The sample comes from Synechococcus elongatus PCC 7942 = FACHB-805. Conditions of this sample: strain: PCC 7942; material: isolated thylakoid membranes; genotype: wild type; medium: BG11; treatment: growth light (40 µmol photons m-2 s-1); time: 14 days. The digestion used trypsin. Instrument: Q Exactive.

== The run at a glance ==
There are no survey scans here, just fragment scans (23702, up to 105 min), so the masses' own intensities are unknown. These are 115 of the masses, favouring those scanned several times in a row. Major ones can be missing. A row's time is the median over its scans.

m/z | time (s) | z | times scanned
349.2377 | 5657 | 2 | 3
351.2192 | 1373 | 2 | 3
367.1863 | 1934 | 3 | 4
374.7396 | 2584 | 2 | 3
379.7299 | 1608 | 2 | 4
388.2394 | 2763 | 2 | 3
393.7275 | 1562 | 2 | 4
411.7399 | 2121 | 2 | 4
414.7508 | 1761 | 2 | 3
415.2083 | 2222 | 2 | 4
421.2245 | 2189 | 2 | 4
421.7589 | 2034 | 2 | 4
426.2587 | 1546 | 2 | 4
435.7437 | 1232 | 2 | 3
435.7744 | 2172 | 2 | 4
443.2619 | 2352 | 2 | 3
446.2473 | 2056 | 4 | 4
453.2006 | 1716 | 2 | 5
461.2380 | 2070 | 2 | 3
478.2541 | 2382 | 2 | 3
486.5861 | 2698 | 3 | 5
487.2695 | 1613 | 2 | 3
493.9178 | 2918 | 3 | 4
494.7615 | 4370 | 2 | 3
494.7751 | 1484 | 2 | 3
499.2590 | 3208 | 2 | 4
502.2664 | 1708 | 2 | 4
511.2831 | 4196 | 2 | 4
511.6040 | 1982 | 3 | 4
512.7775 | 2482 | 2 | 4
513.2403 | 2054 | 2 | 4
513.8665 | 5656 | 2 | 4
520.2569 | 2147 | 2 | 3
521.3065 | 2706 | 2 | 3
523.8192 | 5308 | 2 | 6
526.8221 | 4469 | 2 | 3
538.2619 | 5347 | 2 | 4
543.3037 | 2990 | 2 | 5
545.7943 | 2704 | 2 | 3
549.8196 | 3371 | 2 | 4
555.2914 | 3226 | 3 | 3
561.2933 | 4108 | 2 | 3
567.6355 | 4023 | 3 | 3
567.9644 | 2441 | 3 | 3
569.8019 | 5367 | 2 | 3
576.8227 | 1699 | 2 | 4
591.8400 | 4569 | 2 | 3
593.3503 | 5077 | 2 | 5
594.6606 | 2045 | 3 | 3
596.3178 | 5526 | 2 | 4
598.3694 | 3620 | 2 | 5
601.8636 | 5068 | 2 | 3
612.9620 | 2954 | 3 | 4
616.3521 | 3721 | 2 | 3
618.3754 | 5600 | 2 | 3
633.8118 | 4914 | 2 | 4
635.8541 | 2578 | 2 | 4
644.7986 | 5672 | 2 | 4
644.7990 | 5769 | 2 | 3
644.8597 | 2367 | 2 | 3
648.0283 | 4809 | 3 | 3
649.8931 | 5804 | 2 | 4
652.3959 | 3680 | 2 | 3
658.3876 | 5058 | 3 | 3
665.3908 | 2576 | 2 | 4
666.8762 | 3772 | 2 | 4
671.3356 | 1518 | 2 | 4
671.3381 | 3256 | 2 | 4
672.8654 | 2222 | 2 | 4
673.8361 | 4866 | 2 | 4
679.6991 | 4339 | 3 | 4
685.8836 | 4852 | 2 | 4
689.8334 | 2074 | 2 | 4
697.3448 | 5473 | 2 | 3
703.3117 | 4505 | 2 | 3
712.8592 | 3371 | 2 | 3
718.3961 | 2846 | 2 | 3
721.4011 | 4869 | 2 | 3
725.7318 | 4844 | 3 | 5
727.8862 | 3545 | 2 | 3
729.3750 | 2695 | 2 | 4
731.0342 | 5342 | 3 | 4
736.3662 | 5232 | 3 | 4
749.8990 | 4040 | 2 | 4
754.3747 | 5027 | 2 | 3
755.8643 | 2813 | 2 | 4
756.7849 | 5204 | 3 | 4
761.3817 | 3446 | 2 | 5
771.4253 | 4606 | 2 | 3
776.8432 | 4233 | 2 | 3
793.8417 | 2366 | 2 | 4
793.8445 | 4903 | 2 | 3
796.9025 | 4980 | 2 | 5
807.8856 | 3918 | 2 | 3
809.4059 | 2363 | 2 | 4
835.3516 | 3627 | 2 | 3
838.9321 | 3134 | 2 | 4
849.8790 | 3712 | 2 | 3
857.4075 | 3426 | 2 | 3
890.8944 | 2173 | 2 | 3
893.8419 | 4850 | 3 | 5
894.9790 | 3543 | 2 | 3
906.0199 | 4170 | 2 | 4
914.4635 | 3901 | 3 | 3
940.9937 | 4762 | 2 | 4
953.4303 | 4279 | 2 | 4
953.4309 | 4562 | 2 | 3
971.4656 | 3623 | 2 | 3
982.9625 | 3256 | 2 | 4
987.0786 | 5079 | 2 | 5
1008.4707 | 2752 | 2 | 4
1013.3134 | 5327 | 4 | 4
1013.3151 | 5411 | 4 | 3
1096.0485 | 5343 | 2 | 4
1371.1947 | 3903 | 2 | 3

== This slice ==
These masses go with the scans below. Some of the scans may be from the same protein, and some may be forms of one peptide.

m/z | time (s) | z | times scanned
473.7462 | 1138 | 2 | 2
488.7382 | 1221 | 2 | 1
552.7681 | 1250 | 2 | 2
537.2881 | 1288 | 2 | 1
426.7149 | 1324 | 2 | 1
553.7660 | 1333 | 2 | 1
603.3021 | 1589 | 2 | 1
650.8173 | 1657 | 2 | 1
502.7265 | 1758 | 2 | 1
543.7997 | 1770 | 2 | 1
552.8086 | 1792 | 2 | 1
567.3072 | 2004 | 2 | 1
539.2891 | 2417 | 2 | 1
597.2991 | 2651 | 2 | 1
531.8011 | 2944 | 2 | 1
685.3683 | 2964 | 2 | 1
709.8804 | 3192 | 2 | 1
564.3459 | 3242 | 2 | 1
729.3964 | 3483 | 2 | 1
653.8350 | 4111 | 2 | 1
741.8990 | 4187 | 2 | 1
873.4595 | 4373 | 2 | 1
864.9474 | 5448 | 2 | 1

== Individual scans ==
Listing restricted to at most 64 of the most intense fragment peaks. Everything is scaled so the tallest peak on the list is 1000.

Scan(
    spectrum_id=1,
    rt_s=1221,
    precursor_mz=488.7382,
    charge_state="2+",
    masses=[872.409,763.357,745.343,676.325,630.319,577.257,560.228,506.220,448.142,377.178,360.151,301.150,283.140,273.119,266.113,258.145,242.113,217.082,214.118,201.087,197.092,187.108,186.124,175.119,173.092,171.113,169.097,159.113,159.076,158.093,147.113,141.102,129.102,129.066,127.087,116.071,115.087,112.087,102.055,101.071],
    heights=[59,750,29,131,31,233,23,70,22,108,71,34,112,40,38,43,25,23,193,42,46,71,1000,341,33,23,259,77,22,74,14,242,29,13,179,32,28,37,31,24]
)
Marked peaks:
m/z 102.06: Imm-E
m/z 112.09: Imm-R-NH3
m/z 158.09: y1-NH3
m/z 159.11: VS-CO internal
m/z 169.10: VS-H2O internal
m/z 171.11: VA internal
m/z 173.09: AE-CO internal
m/z 175.12: y1
m/z 186.12: a2
m/z 187.11: VS internal
m/z 197.09: b2-NH3
m/z 201.09: AE internal
m/z 214.12: b2
m/z 217.08: ES internal
m/z 258.15: SVA internal
m/z 273.12: y2-NH3
m/z 283.14: b3-H2O
m/z 301.15: b3
m/z 360.15: y3-NH3
m/z 377.18: y3
m/z 506.22: y4
m/z 560.23: y5-NH3
m/z 577.26: y5
m/z 676.33: y6
m/z 745.34: y7-H2O
m/z 763.36: y7
First choice: NVSVAESDR, probability 99%

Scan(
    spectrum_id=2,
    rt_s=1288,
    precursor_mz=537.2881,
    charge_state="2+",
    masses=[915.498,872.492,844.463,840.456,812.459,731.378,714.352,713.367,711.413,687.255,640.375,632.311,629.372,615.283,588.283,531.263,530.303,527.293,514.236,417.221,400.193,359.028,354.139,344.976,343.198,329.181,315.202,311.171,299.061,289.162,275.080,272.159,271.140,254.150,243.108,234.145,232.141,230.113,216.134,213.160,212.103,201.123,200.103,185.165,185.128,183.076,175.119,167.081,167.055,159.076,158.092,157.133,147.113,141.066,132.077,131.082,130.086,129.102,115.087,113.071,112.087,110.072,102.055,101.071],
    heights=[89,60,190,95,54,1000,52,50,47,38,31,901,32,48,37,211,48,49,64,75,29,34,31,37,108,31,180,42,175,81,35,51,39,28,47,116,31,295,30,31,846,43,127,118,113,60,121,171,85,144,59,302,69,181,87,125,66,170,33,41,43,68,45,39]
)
Marked peaks:
m/z 101.07: Imm-Q
m/z 112.09: Imm-R-NH3
m/z 131.08: a2
m/z 141.07: b2-H2O
m/z 157.13: AI-CO internal
m/z 158.09: y1-NH3
m/z 159.08: b2
m/z 175.12: y1
m/z 185.13: AI internal
m/z 185.17: IV-CO internal
m/z 201.12: VT internal
m/z 212.10: b3-H2O
m/z 213.16: IV internal
m/z 230.11: b3
m/z 232.14: y2
m/z 243.11: NQ internal
m/z 254.15: SAI-H2O internal
m/z 272.16: SAI internal
m/z 289.16: y3
m/z 315.20: a4
m/z 343.20: b4
m/z 400.19: y4-NH3
m/z 417.22: y4
m/z 514.24: y5-NH3
m/z 531.26: y5
m/z 615.28: y6-NH3
m/z 632.31: y6
m/z 713.37: y7-H2O
m/z 714.35: y7-NH3
m/z 731.38: y7
m/z 844.46: y8
m/z 915.50: y9
First choice: ASAIVTNQGGR, probability 99%
Probably mixed in: AQAATVVQQR/2 at m/z 536.30, with b2 200.10, b3 271.14, y4 530.30, y5 629.37, y8 872.49

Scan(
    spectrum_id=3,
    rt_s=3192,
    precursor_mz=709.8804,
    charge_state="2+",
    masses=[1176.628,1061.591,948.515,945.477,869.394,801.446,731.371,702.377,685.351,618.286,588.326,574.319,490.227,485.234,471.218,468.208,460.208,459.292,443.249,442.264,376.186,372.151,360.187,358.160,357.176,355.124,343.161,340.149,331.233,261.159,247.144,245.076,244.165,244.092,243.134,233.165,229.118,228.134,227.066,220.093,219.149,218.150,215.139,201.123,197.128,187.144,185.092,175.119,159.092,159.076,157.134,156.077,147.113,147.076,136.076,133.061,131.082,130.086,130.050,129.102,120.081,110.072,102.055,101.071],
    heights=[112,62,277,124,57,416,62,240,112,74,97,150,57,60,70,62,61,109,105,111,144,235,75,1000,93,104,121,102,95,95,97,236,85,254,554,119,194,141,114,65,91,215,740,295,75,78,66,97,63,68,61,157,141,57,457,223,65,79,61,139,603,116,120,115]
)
Marked peaks:
m/z 101.07: Imm-Q
m/z 102.06: Imm-E
m/z 120.08: Imm-F
m/z 129.10: y1-H2O
m/z 130.09: y1-NH3
m/z 147.11: y1
m/z 201.12: y2-NH3
m/z 215.14: a2
m/z 218.15: y2
m/z 219.15: FV-CO internal
m/z 227.07: ED-H2O internal
m/z 228.13: VQ internal
m/z 229.12: DL internal
m/z 233.17: LF-CO internal
m/z 243.13: b2
m/z 244.09: QD internal
m/z 245.08: ED internal
m/z 247.14: FV internal
m/z 261.16: LF internal
m/z 331.23: y3
m/z 340.15: b3-H2O
m/z 343.16: VQD internal
m/z 357.18: DQI internal
m/z 358.16: b3
m/z 372.15: QDQ internal
m/z 376.19: DLF internal
m/z 442.26: y4-NH3
m/z 459.29: y4
m/z 471.22: VQDQ internal
m/z 485.23: QDQI internal
m/z 490.23: FVQD internal
m/z 574.32: y5
m/z 685.35: y6-NH3
m/z 702.38: y6
m/z 801.45: y7
m/z 948.52: y8
m/z 1061.59: y9
m/z 1176.63: y10
First choice: LEDLFVQDQIAK, probability 99%

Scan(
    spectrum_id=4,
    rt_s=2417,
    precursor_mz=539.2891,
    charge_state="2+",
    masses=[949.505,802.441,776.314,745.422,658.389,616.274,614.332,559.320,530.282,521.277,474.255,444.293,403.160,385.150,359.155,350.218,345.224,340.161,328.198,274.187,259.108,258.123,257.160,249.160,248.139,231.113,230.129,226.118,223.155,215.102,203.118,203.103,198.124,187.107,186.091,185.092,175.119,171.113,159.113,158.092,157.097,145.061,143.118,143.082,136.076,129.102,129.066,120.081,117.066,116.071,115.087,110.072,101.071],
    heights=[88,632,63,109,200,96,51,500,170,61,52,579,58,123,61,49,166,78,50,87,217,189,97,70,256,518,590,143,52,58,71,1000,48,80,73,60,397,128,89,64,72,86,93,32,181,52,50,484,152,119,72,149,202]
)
Marked peaks:
m/z 101.07: a1
m/z 117.07: GS-CO internal
m/z 120.08: Imm-F
m/z 143.12: VA-CO internal
m/z 145.06: GS internal
m/z 158.09: y1-NH3
m/z 159.11: SV-CO internal
m/z 171.11: VA internal
m/z 175.12: y1
m/z 187.11: SV internal
m/z 215.10: VD internal
m/z 248.14: a2
m/z 257.16: y2-NH3
m/z 258.12: b2-H2O
m/z 259.11: b2-NH3
m/z 274.19: y2
m/z 328.20: y3-NH3
m/z 345.22: y3
m/z 359.16: GSVD internal
m/z 403.16: b4-NH3
m/z 444.29: y4
m/z 530.28: parent-H2O 2+
m/z 559.32: y5
m/z 616.27: b6-H2O
m/z 658.39: y6
m/z 745.42: y7
m/z 802.44: y8
m/z 949.51: y9
First choice: QFGSVDVAVR, probability 99%

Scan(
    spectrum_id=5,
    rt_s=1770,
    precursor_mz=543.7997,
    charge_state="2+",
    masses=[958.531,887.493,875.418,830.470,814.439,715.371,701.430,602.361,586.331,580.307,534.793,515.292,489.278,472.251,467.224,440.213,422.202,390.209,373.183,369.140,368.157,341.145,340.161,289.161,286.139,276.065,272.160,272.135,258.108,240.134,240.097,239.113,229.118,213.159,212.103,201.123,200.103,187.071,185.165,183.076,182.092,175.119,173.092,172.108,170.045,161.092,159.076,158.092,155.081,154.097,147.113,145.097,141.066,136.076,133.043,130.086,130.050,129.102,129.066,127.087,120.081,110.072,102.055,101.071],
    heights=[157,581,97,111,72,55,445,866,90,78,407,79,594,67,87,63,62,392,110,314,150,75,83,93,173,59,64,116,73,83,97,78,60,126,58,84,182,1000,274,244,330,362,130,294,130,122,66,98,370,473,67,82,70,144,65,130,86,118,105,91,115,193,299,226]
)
Marked peaks:
m/z 101.07: a1
m/z 102.06: Imm-E
m/z 129.07: AG internal
m/z 158.09: y1-NH3
m/z 159.08: GE-CO internal
m/z 172.11: a2
m/z 175.12: y1
m/z 182.09: b2-H2O
m/z 183.08: b2-NH3
m/z 185.17: VL-CO internal
m/z 187.07: GE internal
m/z 200.10: b2
m/z 201.12: VT internal
m/z 213.16: VL internal
m/z 229.12: EV internal
m/z 239.11: b3-H2O
m/z 240.10: b3-NH3
m/z 258.11: AGE internal
m/z 272.14: y2-NH3
m/z 286.14: GEV internal
m/z 289.16: y2
m/z 368.16: b4-H2O
m/z 369.14: b4-NH3
m/z 373.18: y3-NH3
m/z 390.21: y3
m/z 467.22: b5-H2O
m/z 472.25: y4-NH3
m/z 489.28: y4
m/z 534.79: parent-H2O 2+
m/z 580.31: b6-H2O
m/z 602.36: y5
m/z 701.43: y6
m/z 830.47: y7
m/z 887.49: y8
m/z 958.53: y9
First choice: QAGEVLVTNR, probability 99%

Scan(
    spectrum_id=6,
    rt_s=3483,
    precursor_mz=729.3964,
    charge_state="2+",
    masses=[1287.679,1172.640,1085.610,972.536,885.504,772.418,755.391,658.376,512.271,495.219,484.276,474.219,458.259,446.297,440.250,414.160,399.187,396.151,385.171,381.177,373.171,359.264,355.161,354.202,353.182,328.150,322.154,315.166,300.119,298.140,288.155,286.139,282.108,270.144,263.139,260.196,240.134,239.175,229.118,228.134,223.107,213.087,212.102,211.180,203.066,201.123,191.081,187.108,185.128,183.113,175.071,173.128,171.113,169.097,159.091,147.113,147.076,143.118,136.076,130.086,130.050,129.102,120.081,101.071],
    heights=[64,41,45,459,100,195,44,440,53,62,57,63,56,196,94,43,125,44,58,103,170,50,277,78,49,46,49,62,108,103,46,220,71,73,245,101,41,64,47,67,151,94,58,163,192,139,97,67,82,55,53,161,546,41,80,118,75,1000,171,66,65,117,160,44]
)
Marked peaks:
m/z 129.10: y1-H2O
m/z 130.09: y1-NH3
m/z 143.12: a2
m/z 147.11: y1
m/z 169.10: SV-H2O internal
m/z 171.11: b2
m/z 173.13: SI-CO internal
m/z 175.07: DS-CO internal
m/z 183.11: SI-H2O internal
m/z 187.11: SV internal
m/z 201.12: SI internal
m/z 203.07: DS internal
m/z 212.10: NP internal
m/z 213.09: PD internal
m/z 228.13: LN internal
m/z 229.12: ID internal
m/z 260.20: y2
m/z 270.14: SIS-H2O internal
m/z 282.11: PDS-H2O internal
m/z 286.14: b3
m/z 288.16: SIS internal
m/z 300.12: PDS internal
m/z 315.17: SLN internal
m/z 355.16: b4-H2O
m/z 359.26: y3
m/z 373.17: b4
m/z 399.19: PDSV internal
m/z 414.16: NPDS internal
m/z 446.30: y4
m/z 512.27: PDSVL internal
m/z 658.38: y6
m/z 755.39: y7-NH3
m/z 772.42: y7
m/z 885.50: y8
m/z 972.54: y9
m/z 1085.61: y10
m/z 1172.64: y11
m/z 1287.68: y12
First choice: GIDSISLNPDSVLK, probability 99%

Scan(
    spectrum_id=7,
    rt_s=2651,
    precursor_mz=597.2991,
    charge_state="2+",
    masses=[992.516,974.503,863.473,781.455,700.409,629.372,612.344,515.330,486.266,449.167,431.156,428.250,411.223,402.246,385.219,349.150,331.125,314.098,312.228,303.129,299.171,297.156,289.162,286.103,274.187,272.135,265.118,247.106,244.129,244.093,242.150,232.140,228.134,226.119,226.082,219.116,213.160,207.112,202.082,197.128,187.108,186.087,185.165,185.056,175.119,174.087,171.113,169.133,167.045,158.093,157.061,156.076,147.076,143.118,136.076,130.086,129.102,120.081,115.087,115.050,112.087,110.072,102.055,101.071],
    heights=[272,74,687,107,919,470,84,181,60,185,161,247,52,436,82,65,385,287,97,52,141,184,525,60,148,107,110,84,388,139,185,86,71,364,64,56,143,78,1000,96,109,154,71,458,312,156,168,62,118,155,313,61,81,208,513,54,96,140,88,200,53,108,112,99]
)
Marked peaks:
m/z 102.06: Imm-E
m/z 112.09: Imm-R-NH3
m/z 115.05: GG internal
m/z 136.08: Imm-Y
m/z 143.12: LG-CO internal
m/z 158.09: y1-NH3
m/z 171.11: LG internal
m/z 174.09: a2
m/z 175.12: y1
m/z 185.06: b2-NH3
m/z 186.09: AN internal
m/z 202.08: b2
m/z 226.08: NE-H2O internal
m/z 228.13: NL internal
m/z 232.14: y2
m/z 244.09: NE internal
m/z 272.14: y3-NH3
m/z 289.16: y3
m/z 299.17: ANL internal
m/z 303.13: a3
m/z 314.10: b3-NH3
m/z 331.13: b3
m/z 349.15: YAN internal
m/z 385.22: y4-NH3
m/z 402.25: y4
m/z 515.33: y5
m/z 612.34: y6-NH3
m/z 629.37: y6
m/z 700.41: y7
m/z 863.47: y8
m/z 974.50: y9-H2O
m/z 992.52: y9
First choice: SNEYANLLGGR, probability 99%

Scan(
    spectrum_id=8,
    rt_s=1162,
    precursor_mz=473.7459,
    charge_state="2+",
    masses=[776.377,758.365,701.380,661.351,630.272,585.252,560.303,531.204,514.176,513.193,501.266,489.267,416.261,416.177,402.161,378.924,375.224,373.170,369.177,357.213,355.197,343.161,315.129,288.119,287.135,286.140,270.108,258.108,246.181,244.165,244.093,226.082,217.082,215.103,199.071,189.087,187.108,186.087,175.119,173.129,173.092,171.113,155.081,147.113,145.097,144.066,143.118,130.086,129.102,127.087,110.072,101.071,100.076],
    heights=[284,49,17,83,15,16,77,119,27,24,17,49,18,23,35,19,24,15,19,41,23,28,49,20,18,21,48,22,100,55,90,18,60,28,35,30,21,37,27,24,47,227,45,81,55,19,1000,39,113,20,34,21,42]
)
Marked peaks:
m/z 129.10: y1-H2O
m/z 130.09: y1-NH3
m/z 143.12: a2
m/z 145.10: TA-CO internal
m/z 147.11: y1
m/z 155.08: TA-H2O internal
m/z 171.11: b2
m/z 173.09: TA internal
m/z 186.09: AN internal
m/z 187.11: VD-CO internal
m/z 189.09: DT-CO internal
m/z 199.07: DT-H2O internal
m/z 215.10: VD internal
m/z 217.08: DT internal
m/z 226.08: NE-H2O internal
m/z 244.09: NE internal
m/z 246.18: y2
m/z 270.11: DTA-H2O internal
m/z 286.14: b3
m/z 287.14: TAN internal
m/z 288.12: DTA internal
m/z 315.13: ANE internal
m/z 343.16: NEV internal
m/z 357.21: y3-H2O
m/z 369.18: b4-H2O
m/z 375.22: y3
m/z 402.16: DTAN internal
m/z 416.18: TANE internal
m/z 489.27: y4
m/z 560.30: y5
m/z 661.35: y6
m/z 758.37: y7-H2O
m/z 776.38: y7
First choice: AVDTANEVK, probability 99%

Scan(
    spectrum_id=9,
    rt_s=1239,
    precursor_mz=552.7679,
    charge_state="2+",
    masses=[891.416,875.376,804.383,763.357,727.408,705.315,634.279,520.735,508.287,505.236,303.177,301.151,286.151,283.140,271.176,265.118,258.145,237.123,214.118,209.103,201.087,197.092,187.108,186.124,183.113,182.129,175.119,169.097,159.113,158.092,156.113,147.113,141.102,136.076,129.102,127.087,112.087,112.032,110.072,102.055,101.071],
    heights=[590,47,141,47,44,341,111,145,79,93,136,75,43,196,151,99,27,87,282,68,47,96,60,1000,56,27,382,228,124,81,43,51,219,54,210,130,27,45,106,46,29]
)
Against scan 1, the neutral mass is about 128.06 Da heavier. Recurring here: scan 1's b2 and b3. Moved by the same mass: that scan's y1 to 303.18 (y2 here), y3 to 505.24 (y4 here), y4 to 634.28 (y5 here), y5 to 705.32 (y6 here), y6 to 804.38 (y7 here).
Marked peaks:
m/z 101.07: Imm-Q
m/z 102.06: Imm-E
m/z 112.09: Imm-R-NH3
m/z 159.11: VS-CO internal
m/z 169.10: VS-H2O internal
m/z 186.12: a2
m/z 187.11: VS internal
m/z 197.09: b2-NH3
m/z 201.09: AE internal
m/z 214.12: b2
m/z 258.15: SVA internal
m/z 283.14: b3-H2O
m/z 286.15: y2-NH3
m/z 301.15: b3
m/z 303.18: y2
m/z 505.24: y4
m/z 634.28: y5
m/z 705.32: y6
m/z 804.38: y7
m/z 891.42: y8
First choice: NVSVAESDRQ, probability 99%

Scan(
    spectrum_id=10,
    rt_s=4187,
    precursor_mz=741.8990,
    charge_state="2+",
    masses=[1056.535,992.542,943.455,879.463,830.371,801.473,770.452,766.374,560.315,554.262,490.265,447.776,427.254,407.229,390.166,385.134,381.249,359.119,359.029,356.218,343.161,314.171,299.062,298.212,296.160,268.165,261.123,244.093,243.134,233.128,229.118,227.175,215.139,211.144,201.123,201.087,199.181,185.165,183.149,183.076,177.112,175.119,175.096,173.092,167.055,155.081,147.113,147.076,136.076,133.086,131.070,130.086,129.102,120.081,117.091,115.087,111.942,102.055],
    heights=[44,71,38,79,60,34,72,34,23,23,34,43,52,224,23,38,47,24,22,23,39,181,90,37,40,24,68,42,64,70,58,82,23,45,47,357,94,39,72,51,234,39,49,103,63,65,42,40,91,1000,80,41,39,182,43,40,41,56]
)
Marked peaks:
m/z 102.06: a1
m/z 120.08: Imm-F
m/z 129.10: y1-H2O
m/z 130.09: y1-NH3
m/z 136.08: Imm-Y
m/z 147.11: y1
m/z 173.09: a2
m/z 183.08: b2-H2O
m/z 201.09: b2
m/z 296.16: b3-H2O
m/z 298.21: ALI internal
m/z 314.17: b3
m/z 356.22: LLE internal
m/z 407.23: y3
m/z 427.25: b4
m/z 490.27: y4-CH4SO
m/z 554.26: y4
m/z 766.37: y6-CH4SO
m/z 830.37: y6
m/z 879.46: y7-CH4SO
m/z 943.46: y7
m/z 992.54: y8-CH4SO
m/z 1056.54: y8
First choice: EALILLEFM[Oxidation]PYK, probability 99%

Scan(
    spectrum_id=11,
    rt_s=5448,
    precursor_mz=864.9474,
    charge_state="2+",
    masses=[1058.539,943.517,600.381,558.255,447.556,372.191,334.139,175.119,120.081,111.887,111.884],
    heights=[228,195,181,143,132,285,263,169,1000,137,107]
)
Marked peaks:
m/z 120.08: Imm-F
m/z 175.12: y1
m/z 334.14: FAD internal
m/z 372.19: b3
m/z 558.26: b5
m/z 600.38: y5
m/z 943.52: y8
m/z 1058.54: y9
First choice: [Gln->pyro-Glu]-QLFADLDVEDVVNLR, probability 90%

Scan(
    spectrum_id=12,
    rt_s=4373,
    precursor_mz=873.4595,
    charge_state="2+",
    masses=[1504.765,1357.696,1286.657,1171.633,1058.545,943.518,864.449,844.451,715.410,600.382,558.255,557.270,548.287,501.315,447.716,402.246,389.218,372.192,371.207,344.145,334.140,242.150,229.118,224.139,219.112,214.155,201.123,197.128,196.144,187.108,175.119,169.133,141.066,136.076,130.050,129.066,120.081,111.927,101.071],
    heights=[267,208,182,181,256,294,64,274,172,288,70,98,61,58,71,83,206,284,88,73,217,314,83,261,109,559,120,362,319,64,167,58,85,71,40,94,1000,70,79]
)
Against scan 11, this peptide measures about 17.02 Da heavier. Recurring here: that scan's y1, y5, y8 and y9. Shifted by that mass: scan 11's b3 to 389.22.
Marked peaks:
m/z 101.07: a1
m/z 120.08: Imm-F
m/z 175.12: y1
m/z 201.12: DL-CO internal
m/z 214.16: a2
m/z 219.11: FA internal
m/z 224.14: b2-H2O
m/z 229.12: DL internal
m/z 242.15: b2
m/z 334.14: FAD internal
m/z 344.15: DLD internal
m/z 371.21: b3-H2O
m/z 372.19: b3-NH3
m/z 389.22: b3
m/z 402.25: y3
m/z 501.32: y4
m/z 557.27: b5-H2O
m/z 558.26: b5-NH3
m/z 600.38: y5
m/z 715.41: y6
m/z 844.45: y7
m/z 864.45: parent-H2O 2+
m/z 943.52: y8
m/z 1058.55: y9
m/z 1171.63: y10
m/z 1286.66: y11
m/z 1357.70: y12
m/z 1504.77: y13
First choice: QLFADLDVEDVVNLR, probability 99%

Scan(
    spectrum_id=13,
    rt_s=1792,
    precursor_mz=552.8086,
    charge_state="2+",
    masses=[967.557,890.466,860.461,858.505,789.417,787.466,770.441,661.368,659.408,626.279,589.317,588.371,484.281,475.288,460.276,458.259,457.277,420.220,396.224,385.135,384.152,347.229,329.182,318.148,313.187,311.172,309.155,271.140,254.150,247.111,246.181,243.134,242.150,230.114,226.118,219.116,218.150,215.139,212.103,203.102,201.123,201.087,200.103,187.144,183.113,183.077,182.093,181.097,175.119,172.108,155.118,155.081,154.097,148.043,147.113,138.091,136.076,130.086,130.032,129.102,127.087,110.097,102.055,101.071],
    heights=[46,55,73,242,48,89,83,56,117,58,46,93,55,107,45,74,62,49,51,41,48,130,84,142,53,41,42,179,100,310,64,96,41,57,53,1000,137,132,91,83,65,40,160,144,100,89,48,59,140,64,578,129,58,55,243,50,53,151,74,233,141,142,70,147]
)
Marked peaks:
m/z 101.07: Imm-Q
m/z 129.10: y1-H2O
m/z 130.09: y1-NH3
m/z 147.11: y1
m/z 183.11: b2-CH4SO
m/z 219.12: a2
m/z 246.18: y2
m/z 247.11: b2
m/z 254.15: b3-CH4SO
m/z 271.14: AQA internal
m/z 311.17: QTV-H2O internal
m/z 313.19: QAI internal
m/z 318.15: b3
m/z 329.18: QTV internal
m/z 347.23: y3
m/z 457.28: y4-H2O
m/z 458.26: y4-NH3
m/z 475.29: y4
m/z 588.37: y5
m/z 659.41: y6
m/z 770.44: y7-NH3
m/z 787.47: y7
m/z 858.51: y8
First choice: M[Oxidation]VAQAIQTVK, probability 99%

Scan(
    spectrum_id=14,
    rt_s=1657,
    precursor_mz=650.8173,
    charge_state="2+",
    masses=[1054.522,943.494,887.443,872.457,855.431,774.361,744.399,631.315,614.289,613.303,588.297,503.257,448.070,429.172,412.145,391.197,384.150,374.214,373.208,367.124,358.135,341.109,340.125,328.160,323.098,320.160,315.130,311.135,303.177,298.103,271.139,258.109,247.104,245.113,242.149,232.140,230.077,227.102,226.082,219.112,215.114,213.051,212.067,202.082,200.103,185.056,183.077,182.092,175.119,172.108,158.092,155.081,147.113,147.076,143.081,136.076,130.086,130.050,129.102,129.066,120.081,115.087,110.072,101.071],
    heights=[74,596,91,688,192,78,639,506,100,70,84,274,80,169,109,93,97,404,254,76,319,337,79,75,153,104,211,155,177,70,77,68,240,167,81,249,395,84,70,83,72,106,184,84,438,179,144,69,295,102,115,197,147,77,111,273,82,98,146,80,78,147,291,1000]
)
Marked peaks:
m/z 101.07: Imm-Q
m/z 115.09: AA-CO internal
m/z 129.07: AG internal
m/z 143.08: AA internal
m/z 158.09: y1-NH3
m/z 172.11: QA-CO internal
m/z 175.12: y1
m/z 200.10: QA internal
m/z 202.08: a2
m/z 212.07: b2-H2O
m/z 213.05: b2-NH3
m/z 215.11: y2-NH3
m/z 230.08: b2
m/z 232.14: y2
m/z 242.15: QL internal
m/z 258.11: QE internal
m/z 303.18: y3
m/z 328.16: QAQ internal
m/z 340.13: b3-H2O
m/z 341.11: b3-NH3
m/z 358.14: b3
m/z 374.21: y4
m/z 412.15: b4-NH3
m/z 429.17: b4
m/z 503.26: y5
m/z 613.30: y6-H2O
m/z 614.29: y6-NH3
m/z 631.32: y6
m/z 744.40: y7
m/z 855.43: y8-NH3
m/z 872.46: y8
m/z 943.49: y9
m/z 1054.52: y10-NH3
First choice: DNQAQLQEAAGR, probability 99%

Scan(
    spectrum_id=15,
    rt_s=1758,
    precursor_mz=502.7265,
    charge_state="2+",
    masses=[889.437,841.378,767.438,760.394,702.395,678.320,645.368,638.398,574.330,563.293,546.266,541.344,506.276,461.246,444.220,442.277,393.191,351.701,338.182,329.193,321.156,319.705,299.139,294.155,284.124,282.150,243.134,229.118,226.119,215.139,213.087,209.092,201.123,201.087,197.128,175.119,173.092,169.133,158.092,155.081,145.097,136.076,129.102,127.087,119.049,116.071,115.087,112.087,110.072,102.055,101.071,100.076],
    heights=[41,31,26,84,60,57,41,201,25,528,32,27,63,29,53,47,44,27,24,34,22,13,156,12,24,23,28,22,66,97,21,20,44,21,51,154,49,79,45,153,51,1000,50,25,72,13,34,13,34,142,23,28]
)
Marked peaks:
m/z 101.07: Imm-Q
m/z 112.09: Imm-R-NH3
m/z 136.08: Imm-Y
m/z 158.09: y1-NH3
m/z 175.12: y1
m/z 213.09: DP internal
m/z 226.12: PQ internal
m/z 282.15: y4 2+
m/z 299.14: a2
m/z 321.16: y2-NH3
m/z 338.18: y2
m/z 546.27: y4-NH3
m/z 563.29: y4
m/z 678.32: y5
m/z 841.38: y6
First choice: YYDPQYR, probability 90%
Probably mixed in: IEDALNATR/2 at m/z 501.76, with b2 243.13, y4 461.25, y5 574.33, y6 645.37, y7 760.39, y8 889.44

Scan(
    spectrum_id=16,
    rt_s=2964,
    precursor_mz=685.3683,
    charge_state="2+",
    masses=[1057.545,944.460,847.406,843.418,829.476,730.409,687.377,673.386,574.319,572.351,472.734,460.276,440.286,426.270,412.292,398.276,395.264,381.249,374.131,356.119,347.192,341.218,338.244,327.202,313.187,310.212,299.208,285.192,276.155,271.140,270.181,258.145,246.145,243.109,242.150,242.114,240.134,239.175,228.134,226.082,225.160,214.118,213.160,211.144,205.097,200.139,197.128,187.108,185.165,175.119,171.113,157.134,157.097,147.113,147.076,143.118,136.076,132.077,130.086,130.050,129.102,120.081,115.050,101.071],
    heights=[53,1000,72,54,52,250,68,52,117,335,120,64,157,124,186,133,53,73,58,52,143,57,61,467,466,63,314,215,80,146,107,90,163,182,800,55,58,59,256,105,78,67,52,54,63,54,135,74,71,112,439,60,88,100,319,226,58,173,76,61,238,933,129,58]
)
Marked peaks:
m/z 143.12: a2
m/z 171.11: b2
m/z 175.12: y1
m/z 214.12: GVG internal
m/z 242.15: b3
m/z 270.18: VGL internal
m/z 285.19: a4
m/z 313.19: b4
m/z 327.20: GVGL internal
m/z 341.22: VGLA internal
m/z 398.28: a5
m/z 426.27: b5
m/z 472.73: y9 2+
m/z 572.35: y6
m/z 687.38: y7
m/z 847.41: y8
m/z 944.46: y9
m/z 1057.55: y10
First choice: GLAAIPC[Carbamidomethyl]DGVGLAR, probability 99%

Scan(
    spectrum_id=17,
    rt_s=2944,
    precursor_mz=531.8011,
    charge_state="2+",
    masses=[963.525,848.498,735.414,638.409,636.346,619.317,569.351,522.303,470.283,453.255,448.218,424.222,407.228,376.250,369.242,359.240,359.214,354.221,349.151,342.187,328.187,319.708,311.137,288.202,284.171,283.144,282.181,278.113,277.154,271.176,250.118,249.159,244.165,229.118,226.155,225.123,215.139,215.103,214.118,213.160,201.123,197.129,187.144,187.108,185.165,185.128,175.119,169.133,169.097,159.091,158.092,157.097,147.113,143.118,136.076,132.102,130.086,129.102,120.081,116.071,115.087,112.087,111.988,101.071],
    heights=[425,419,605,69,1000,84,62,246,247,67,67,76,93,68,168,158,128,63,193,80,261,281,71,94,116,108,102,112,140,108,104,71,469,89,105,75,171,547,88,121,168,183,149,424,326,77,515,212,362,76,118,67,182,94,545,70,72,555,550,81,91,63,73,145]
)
Marked peaks:
m/z 112.09: Imm-R-NH3
m/z 136.08: Imm-Y
m/z 158.09: y1-NH3
m/z 175.12: y1
m/z 185.13: AI internal
m/z 185.17: LV-CO internal
m/z 187.11: a2
m/z 201.12: DL-CO internal
m/z 213.16: LV internal
m/z 214.12: VN internal
m/z 215.10: b2
m/z 229.12: DL internal
m/z 250.12: NY-CO internal
m/z 271.18: y2-NH3
m/z 278.11: NY internal
m/z 288.20: y2
m/z 328.19: b3
m/z 349.15: NYA internal
m/z 359.24: y3
m/z 448.22: VNYA internal
m/z 522.30: y4
m/z 619.32: y5-NH3
m/z 636.35: y5
m/z 735.41: y6
m/z 848.50: y7
m/z 963.53: y8
First choice: VDLVNYAIR, probability 99%

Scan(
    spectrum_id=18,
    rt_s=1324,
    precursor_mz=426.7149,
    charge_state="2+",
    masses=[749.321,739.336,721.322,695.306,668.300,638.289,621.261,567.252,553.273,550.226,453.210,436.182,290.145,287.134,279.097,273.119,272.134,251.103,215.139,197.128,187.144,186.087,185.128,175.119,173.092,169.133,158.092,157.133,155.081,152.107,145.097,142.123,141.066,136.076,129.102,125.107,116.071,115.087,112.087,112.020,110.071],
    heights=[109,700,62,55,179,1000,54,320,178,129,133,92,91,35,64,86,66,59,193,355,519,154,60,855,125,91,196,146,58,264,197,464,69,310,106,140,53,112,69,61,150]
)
Marked peaks:
m/z 112.09: Imm-R-NH3
m/z 136.08: Imm-Y
m/z 145.10: TA-CO internal
m/z 155.08: TA-H2O internal
m/z 158.09: y1-NH3
m/z 173.09: TA internal
m/z 175.12: y1
m/z 186.09: AN internal
m/z 187.14: a2
m/z 197.13: b2-H2O
m/z 215.14: b2
m/z 251.10: YD-CO internal
m/z 272.13: y2-H2O
m/z 273.12: y2-NH3
m/z 279.10: YD internal
m/z 287.13: TAN internal
m/z 290.15: y2
m/z 436.18: y3-NH3
m/z 453.21: y3
m/z 550.23: y4-NH3
m/z 567.25: y4
m/z 621.26: y5-NH3
m/z 638.29: y5
m/z 721.32: y6-H2O
m/z 739.34: y6
First choice: LTANYDR, probability 99%

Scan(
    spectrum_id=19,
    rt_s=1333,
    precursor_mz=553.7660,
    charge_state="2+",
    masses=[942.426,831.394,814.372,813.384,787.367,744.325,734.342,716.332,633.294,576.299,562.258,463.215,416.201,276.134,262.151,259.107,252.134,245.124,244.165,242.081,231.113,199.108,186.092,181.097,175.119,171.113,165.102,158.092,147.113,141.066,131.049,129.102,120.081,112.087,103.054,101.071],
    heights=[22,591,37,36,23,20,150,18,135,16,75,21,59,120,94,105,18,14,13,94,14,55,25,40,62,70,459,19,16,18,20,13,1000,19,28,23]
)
Marked peaks:
m/z 101.07: Imm-Q
m/z 112.09: Imm-R-NH3
m/z 120.08: Imm-F
m/z 158.09: y1-NH3
m/z 171.11: PT-CO internal
m/z 175.12: y1
m/z 181.10: PT-H2O internal
m/z 199.11: PT internal
m/z 245.12: y2-NH3
m/z 259.11: b2-NH3
m/z 262.15: y2
m/z 276.13: b2
m/z 416.20: y8 2+
m/z 562.26: y5
m/z 633.29: y6
m/z 716.33: b7
m/z 734.34: y7
m/z 813.38: y8-H2O
m/z 814.37: y8-NH3
m/z 831.39: y8
m/z 942.43: y9-NH3
First choice: FQPTAGNESR, probability 99%

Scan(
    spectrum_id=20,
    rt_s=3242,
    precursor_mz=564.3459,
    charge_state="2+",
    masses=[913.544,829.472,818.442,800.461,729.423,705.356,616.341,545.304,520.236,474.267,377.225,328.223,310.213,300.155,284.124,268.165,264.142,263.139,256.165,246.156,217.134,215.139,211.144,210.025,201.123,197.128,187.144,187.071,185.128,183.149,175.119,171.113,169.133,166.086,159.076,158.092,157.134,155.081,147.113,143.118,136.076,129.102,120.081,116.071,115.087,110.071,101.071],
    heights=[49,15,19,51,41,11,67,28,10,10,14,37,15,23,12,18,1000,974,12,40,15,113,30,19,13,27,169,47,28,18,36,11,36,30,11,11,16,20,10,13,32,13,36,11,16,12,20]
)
Marked peaks:
m/z 158.09: y1-NH3
m/z 175.12: y1
m/z 187.14: a2
m/z 197.13: b2-H2O
m/z 215.14: b2
m/z 246.16: y2
m/z 256.17: AIA internal
m/z 300.16: AVE internal
m/z 310.21: b3-H2O
m/z 328.22: b3
m/z 474.27: y4
m/z 545.30: y5
m/z 616.34: y6
m/z 729.42: y7
m/z 800.46: y8
m/z 913.54: y9
First choice: TLLAIAAVEAR, probability 99%

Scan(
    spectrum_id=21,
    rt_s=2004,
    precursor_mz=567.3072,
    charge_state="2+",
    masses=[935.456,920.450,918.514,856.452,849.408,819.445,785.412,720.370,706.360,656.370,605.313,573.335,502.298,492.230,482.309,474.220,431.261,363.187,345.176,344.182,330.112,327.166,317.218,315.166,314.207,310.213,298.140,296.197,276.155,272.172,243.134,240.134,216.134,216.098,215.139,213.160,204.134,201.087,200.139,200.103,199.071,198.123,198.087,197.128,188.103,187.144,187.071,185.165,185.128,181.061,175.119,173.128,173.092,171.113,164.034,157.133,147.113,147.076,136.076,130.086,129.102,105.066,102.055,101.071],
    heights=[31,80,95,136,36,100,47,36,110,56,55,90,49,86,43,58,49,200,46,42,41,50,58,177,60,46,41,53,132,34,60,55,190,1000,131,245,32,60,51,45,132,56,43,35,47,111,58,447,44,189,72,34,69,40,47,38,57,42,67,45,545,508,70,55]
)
Marked peaks:
m/z 102.06: Imm-E
m/z 129.10: y1-H2O
m/z 130.09: y1-NH3
m/z 147.11: y1
m/z 185.17: a2
m/z 213.16: b2
m/z 317.22: y3
m/z 431.26: y4
m/z 502.30: y5
m/z 573.34: y6
m/z 656.37: y7-CH4SO
m/z 720.37: y7
m/z 785.41: y8-CH4SO
m/z 849.41: y8
m/z 856.45: y9-CH4SO
m/z 920.45: y9
First choice: VLAEM[Oxidation]AANGLK picked at isotope +1, probability 99%

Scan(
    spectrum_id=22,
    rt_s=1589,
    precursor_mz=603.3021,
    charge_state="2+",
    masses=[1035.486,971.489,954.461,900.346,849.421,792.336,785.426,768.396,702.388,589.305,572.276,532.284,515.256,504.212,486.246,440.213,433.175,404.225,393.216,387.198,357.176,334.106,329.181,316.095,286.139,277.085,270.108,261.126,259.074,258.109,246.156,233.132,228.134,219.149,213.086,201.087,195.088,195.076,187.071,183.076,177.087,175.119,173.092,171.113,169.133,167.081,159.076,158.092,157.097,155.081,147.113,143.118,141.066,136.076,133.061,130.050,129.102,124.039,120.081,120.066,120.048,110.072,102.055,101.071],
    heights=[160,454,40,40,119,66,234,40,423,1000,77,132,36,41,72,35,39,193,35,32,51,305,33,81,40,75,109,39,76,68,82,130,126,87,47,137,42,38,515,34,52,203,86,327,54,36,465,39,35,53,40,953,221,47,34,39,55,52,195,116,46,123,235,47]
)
Marked peaks:
m/z 101.07: Imm-Q
m/z 102.06: Imm-E
m/z 129.10: VG-CO internal
m/z 141.07: GT-H2O internal
m/z 143.12: a2
m/z 155.08: TA-H2O internal
m/z 157.10: VG internal
m/z 158.09: y1-NH3
m/z 159.08: GT internal
m/z 171.11: b2
m/z 173.09: TA internal
m/z 175.12: y1
m/z 187.07: GE internal
m/z 228.13: b3
m/z 233.13: M[Oxidation]I-CO internal
m/z 246.16: y2
m/z 259.07: EM[Oxidation]-H2O internal
m/z 261.13: M[Oxidation]I internal
m/z 277.09: EM[Oxidation] internal
m/z 286.14: VGE internal
m/z 316.10: GEM[Oxidation]-H2O internal
m/z 329.18: a4
m/z 334.11: GEM[Oxidation] internal
m/z 357.18: b4
m/z 387.20: y4-NH3
m/z 404.23: y4
m/z 433.18: VGEM[Oxidation] internal
m/z 440.21: b5-CH4SO
m/z 504.21: b5
m/z 515.26: y5-NH3
m/z 532.28: y5
m/z 572.28: y6-NH3
m/z 589.31: y6
m/z 702.39: y7
m/z 785.43: y8-CH4SO
m/z 849.42: y8
m/z 971.49: y10-CH4SO
m/z 1035.49: y10
First choice: AVGEM[Oxidation]IGQGTAR, probability 99%

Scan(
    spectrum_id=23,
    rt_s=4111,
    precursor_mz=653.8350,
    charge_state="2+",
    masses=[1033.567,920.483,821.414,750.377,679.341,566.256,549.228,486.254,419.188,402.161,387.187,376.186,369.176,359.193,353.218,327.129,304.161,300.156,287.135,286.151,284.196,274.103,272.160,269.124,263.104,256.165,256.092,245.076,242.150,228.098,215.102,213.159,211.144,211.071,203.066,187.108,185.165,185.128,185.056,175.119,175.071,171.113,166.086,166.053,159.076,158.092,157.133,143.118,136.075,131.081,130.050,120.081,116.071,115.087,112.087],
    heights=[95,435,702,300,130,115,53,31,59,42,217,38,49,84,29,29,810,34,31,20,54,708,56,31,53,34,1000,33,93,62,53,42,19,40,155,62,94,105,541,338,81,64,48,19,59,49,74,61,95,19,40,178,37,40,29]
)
Marked peaks:
m/z 112.09: Imm-R-NH3
m/z 120.08: Imm-F
m/z 131.08: SA-CO internal
m/z 143.12: VA-CO internal
m/z 157.13: AL-CO internal
m/z 158.09: y1-NH3
m/z 159.08: SA internal
m/z 171.11: VA internal
m/z 175.07: a2
m/z 175.12: y1
m/z 185.06: b2-H2O
m/z 185.13: AL internal
m/z 185.17: LV-CO internal
m/z 203.07: b2
m/z 213.16: LV internal
m/z 242.15: VAA internal
m/z 245.08: DE internal
m/z 256.09: b3-H2O
m/z 256.17: AAL internal
m/z 263.10: FD internal
m/z 272.16: SAL internal
m/z 274.10: b3
m/z 284.20: ALV internal
m/z 286.15: y2-H2O
m/z 287.14: y2-NH3
m/z 304.16: y2
m/z 359.19: a4
m/z 369.18: b4-H2O
m/z 376.19: LFD internal
m/z 387.19: b4
m/z 402.16: y3-NH3
m/z 419.19: y3
m/z 486.25: b5
m/z 549.23: y4-NH3
m/z 566.26: y4
m/z 679.34: y5
m/z 750.38: y6
m/z 821.41: y7
m/z 920.48: y8
m/z 1033.57: y9
First choice: DSALVAALFDER, probability 99%

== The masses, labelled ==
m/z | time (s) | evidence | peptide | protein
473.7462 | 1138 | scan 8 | AVDTANEVK | rplV
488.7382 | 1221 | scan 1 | NVSVAESDR | Phosphoenolpyruvate synthase (Q31Q56)
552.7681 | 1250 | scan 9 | NVSVAESDRQ | Phosphoenolpyruvate synthase (Q31Q56)
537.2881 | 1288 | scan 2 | ASAIVTNQGGR | Phosphoenolpyruvate synthase (Q31Q56)
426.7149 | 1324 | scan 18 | LTANYDR | Phosphoenolpyruvate synthase (Q31Q56)
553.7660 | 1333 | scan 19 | FQPTAGNESR | Phosphoenolpyruvate synthase (Q31Q56)
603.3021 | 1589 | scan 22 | AVGEM[Oxidation]IGQGTAR | Phosphoenolpyruvate synthase (Q31Q56)
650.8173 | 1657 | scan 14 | DNQAQLQEAAGR | Uncharacterized protein (Q31NH5)
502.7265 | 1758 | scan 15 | YYDPQYR | Phosphoenolpyruvate synthase (Q31Q56)
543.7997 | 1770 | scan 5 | QAGEVLVTNR | Phosphoenolpyruvate synthase (Q31Q56)
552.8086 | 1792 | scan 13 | M[Oxidation]VAQAIQTVK | Phosphoenolpyruvate synthase (Q31Q56)
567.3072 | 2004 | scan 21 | VLAEM[Oxidation]AANGLK picked at isotope +1 | Phosphoenolpyruvate synthase (Q31Q56)
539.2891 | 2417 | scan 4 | QFGSVDVAVR | Phosphoenolpyruvate synthase (Q31Q56)
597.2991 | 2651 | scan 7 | SNEYANLLGGR | Phosphoenolpyruvate synthase (Q31Q56)
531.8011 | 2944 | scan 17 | VDLVNYAIR | Uncharacterized protein (Q31NH5)
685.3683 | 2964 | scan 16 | GLAAIPC[Carbamidomethyl]DGVGLAR | Phosphoenolpyruvate synthase (Q31Q56)
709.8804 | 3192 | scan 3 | LEDLFVQDQIAK | Phosphoenolpyruvate synthase (Q31Q56)
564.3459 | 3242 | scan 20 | TLLAIAAVEAR | Phosphoenolpyruvate synthase (Q31Q56)
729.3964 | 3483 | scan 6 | GIDSISLNPDSVLK | Phosphoenolpyruvate synthase (Q31Q56)
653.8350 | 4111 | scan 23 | DSALVAALFDER | Phosphoenolpyruvate synthase (Q31Q56)
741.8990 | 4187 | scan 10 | EALILLEFM[Oxidation]PYK | rplV
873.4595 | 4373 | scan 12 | QLFADLDVEDVVNLR | Phosphoenolpyruvate synthase (Q31Q56)
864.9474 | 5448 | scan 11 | [Gln->pyro-Glu]-QLFADLDVEDVVNLR | Phosphoenolpyruvate synthase (Q31Q56)

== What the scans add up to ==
- Scans 1, 2, 3, 4, 5, 6, 7, 9, 11, 12, 13, 15, 16, 18, 19, 20, 21, 22 and 23: 18 peptides of Phosphoenolpyruvate synthase (Synpcc7942_0781, Q31Q56). These scans cover residues 6-15, 81-95, 150-159, 311-320, 402-413, 425-434, 446-456, 536-549, 571-589, 623-633, 652-658, 696-706, 754-765, 772-781 and 808-832 of its 838 residues.
- Scans 8 and 10: 2 peptides of Large ribosomal subunit protein uL22 (rplV, Q31L12). These scans cover residues 2-10 and 37-48 of its 117 residues.
- Scans 14 and 17: 2 peptides of Uncharacterized protein (Synpcc7942_1364, Q31NH5). These scans cover residues 63-83 of its 138 residues.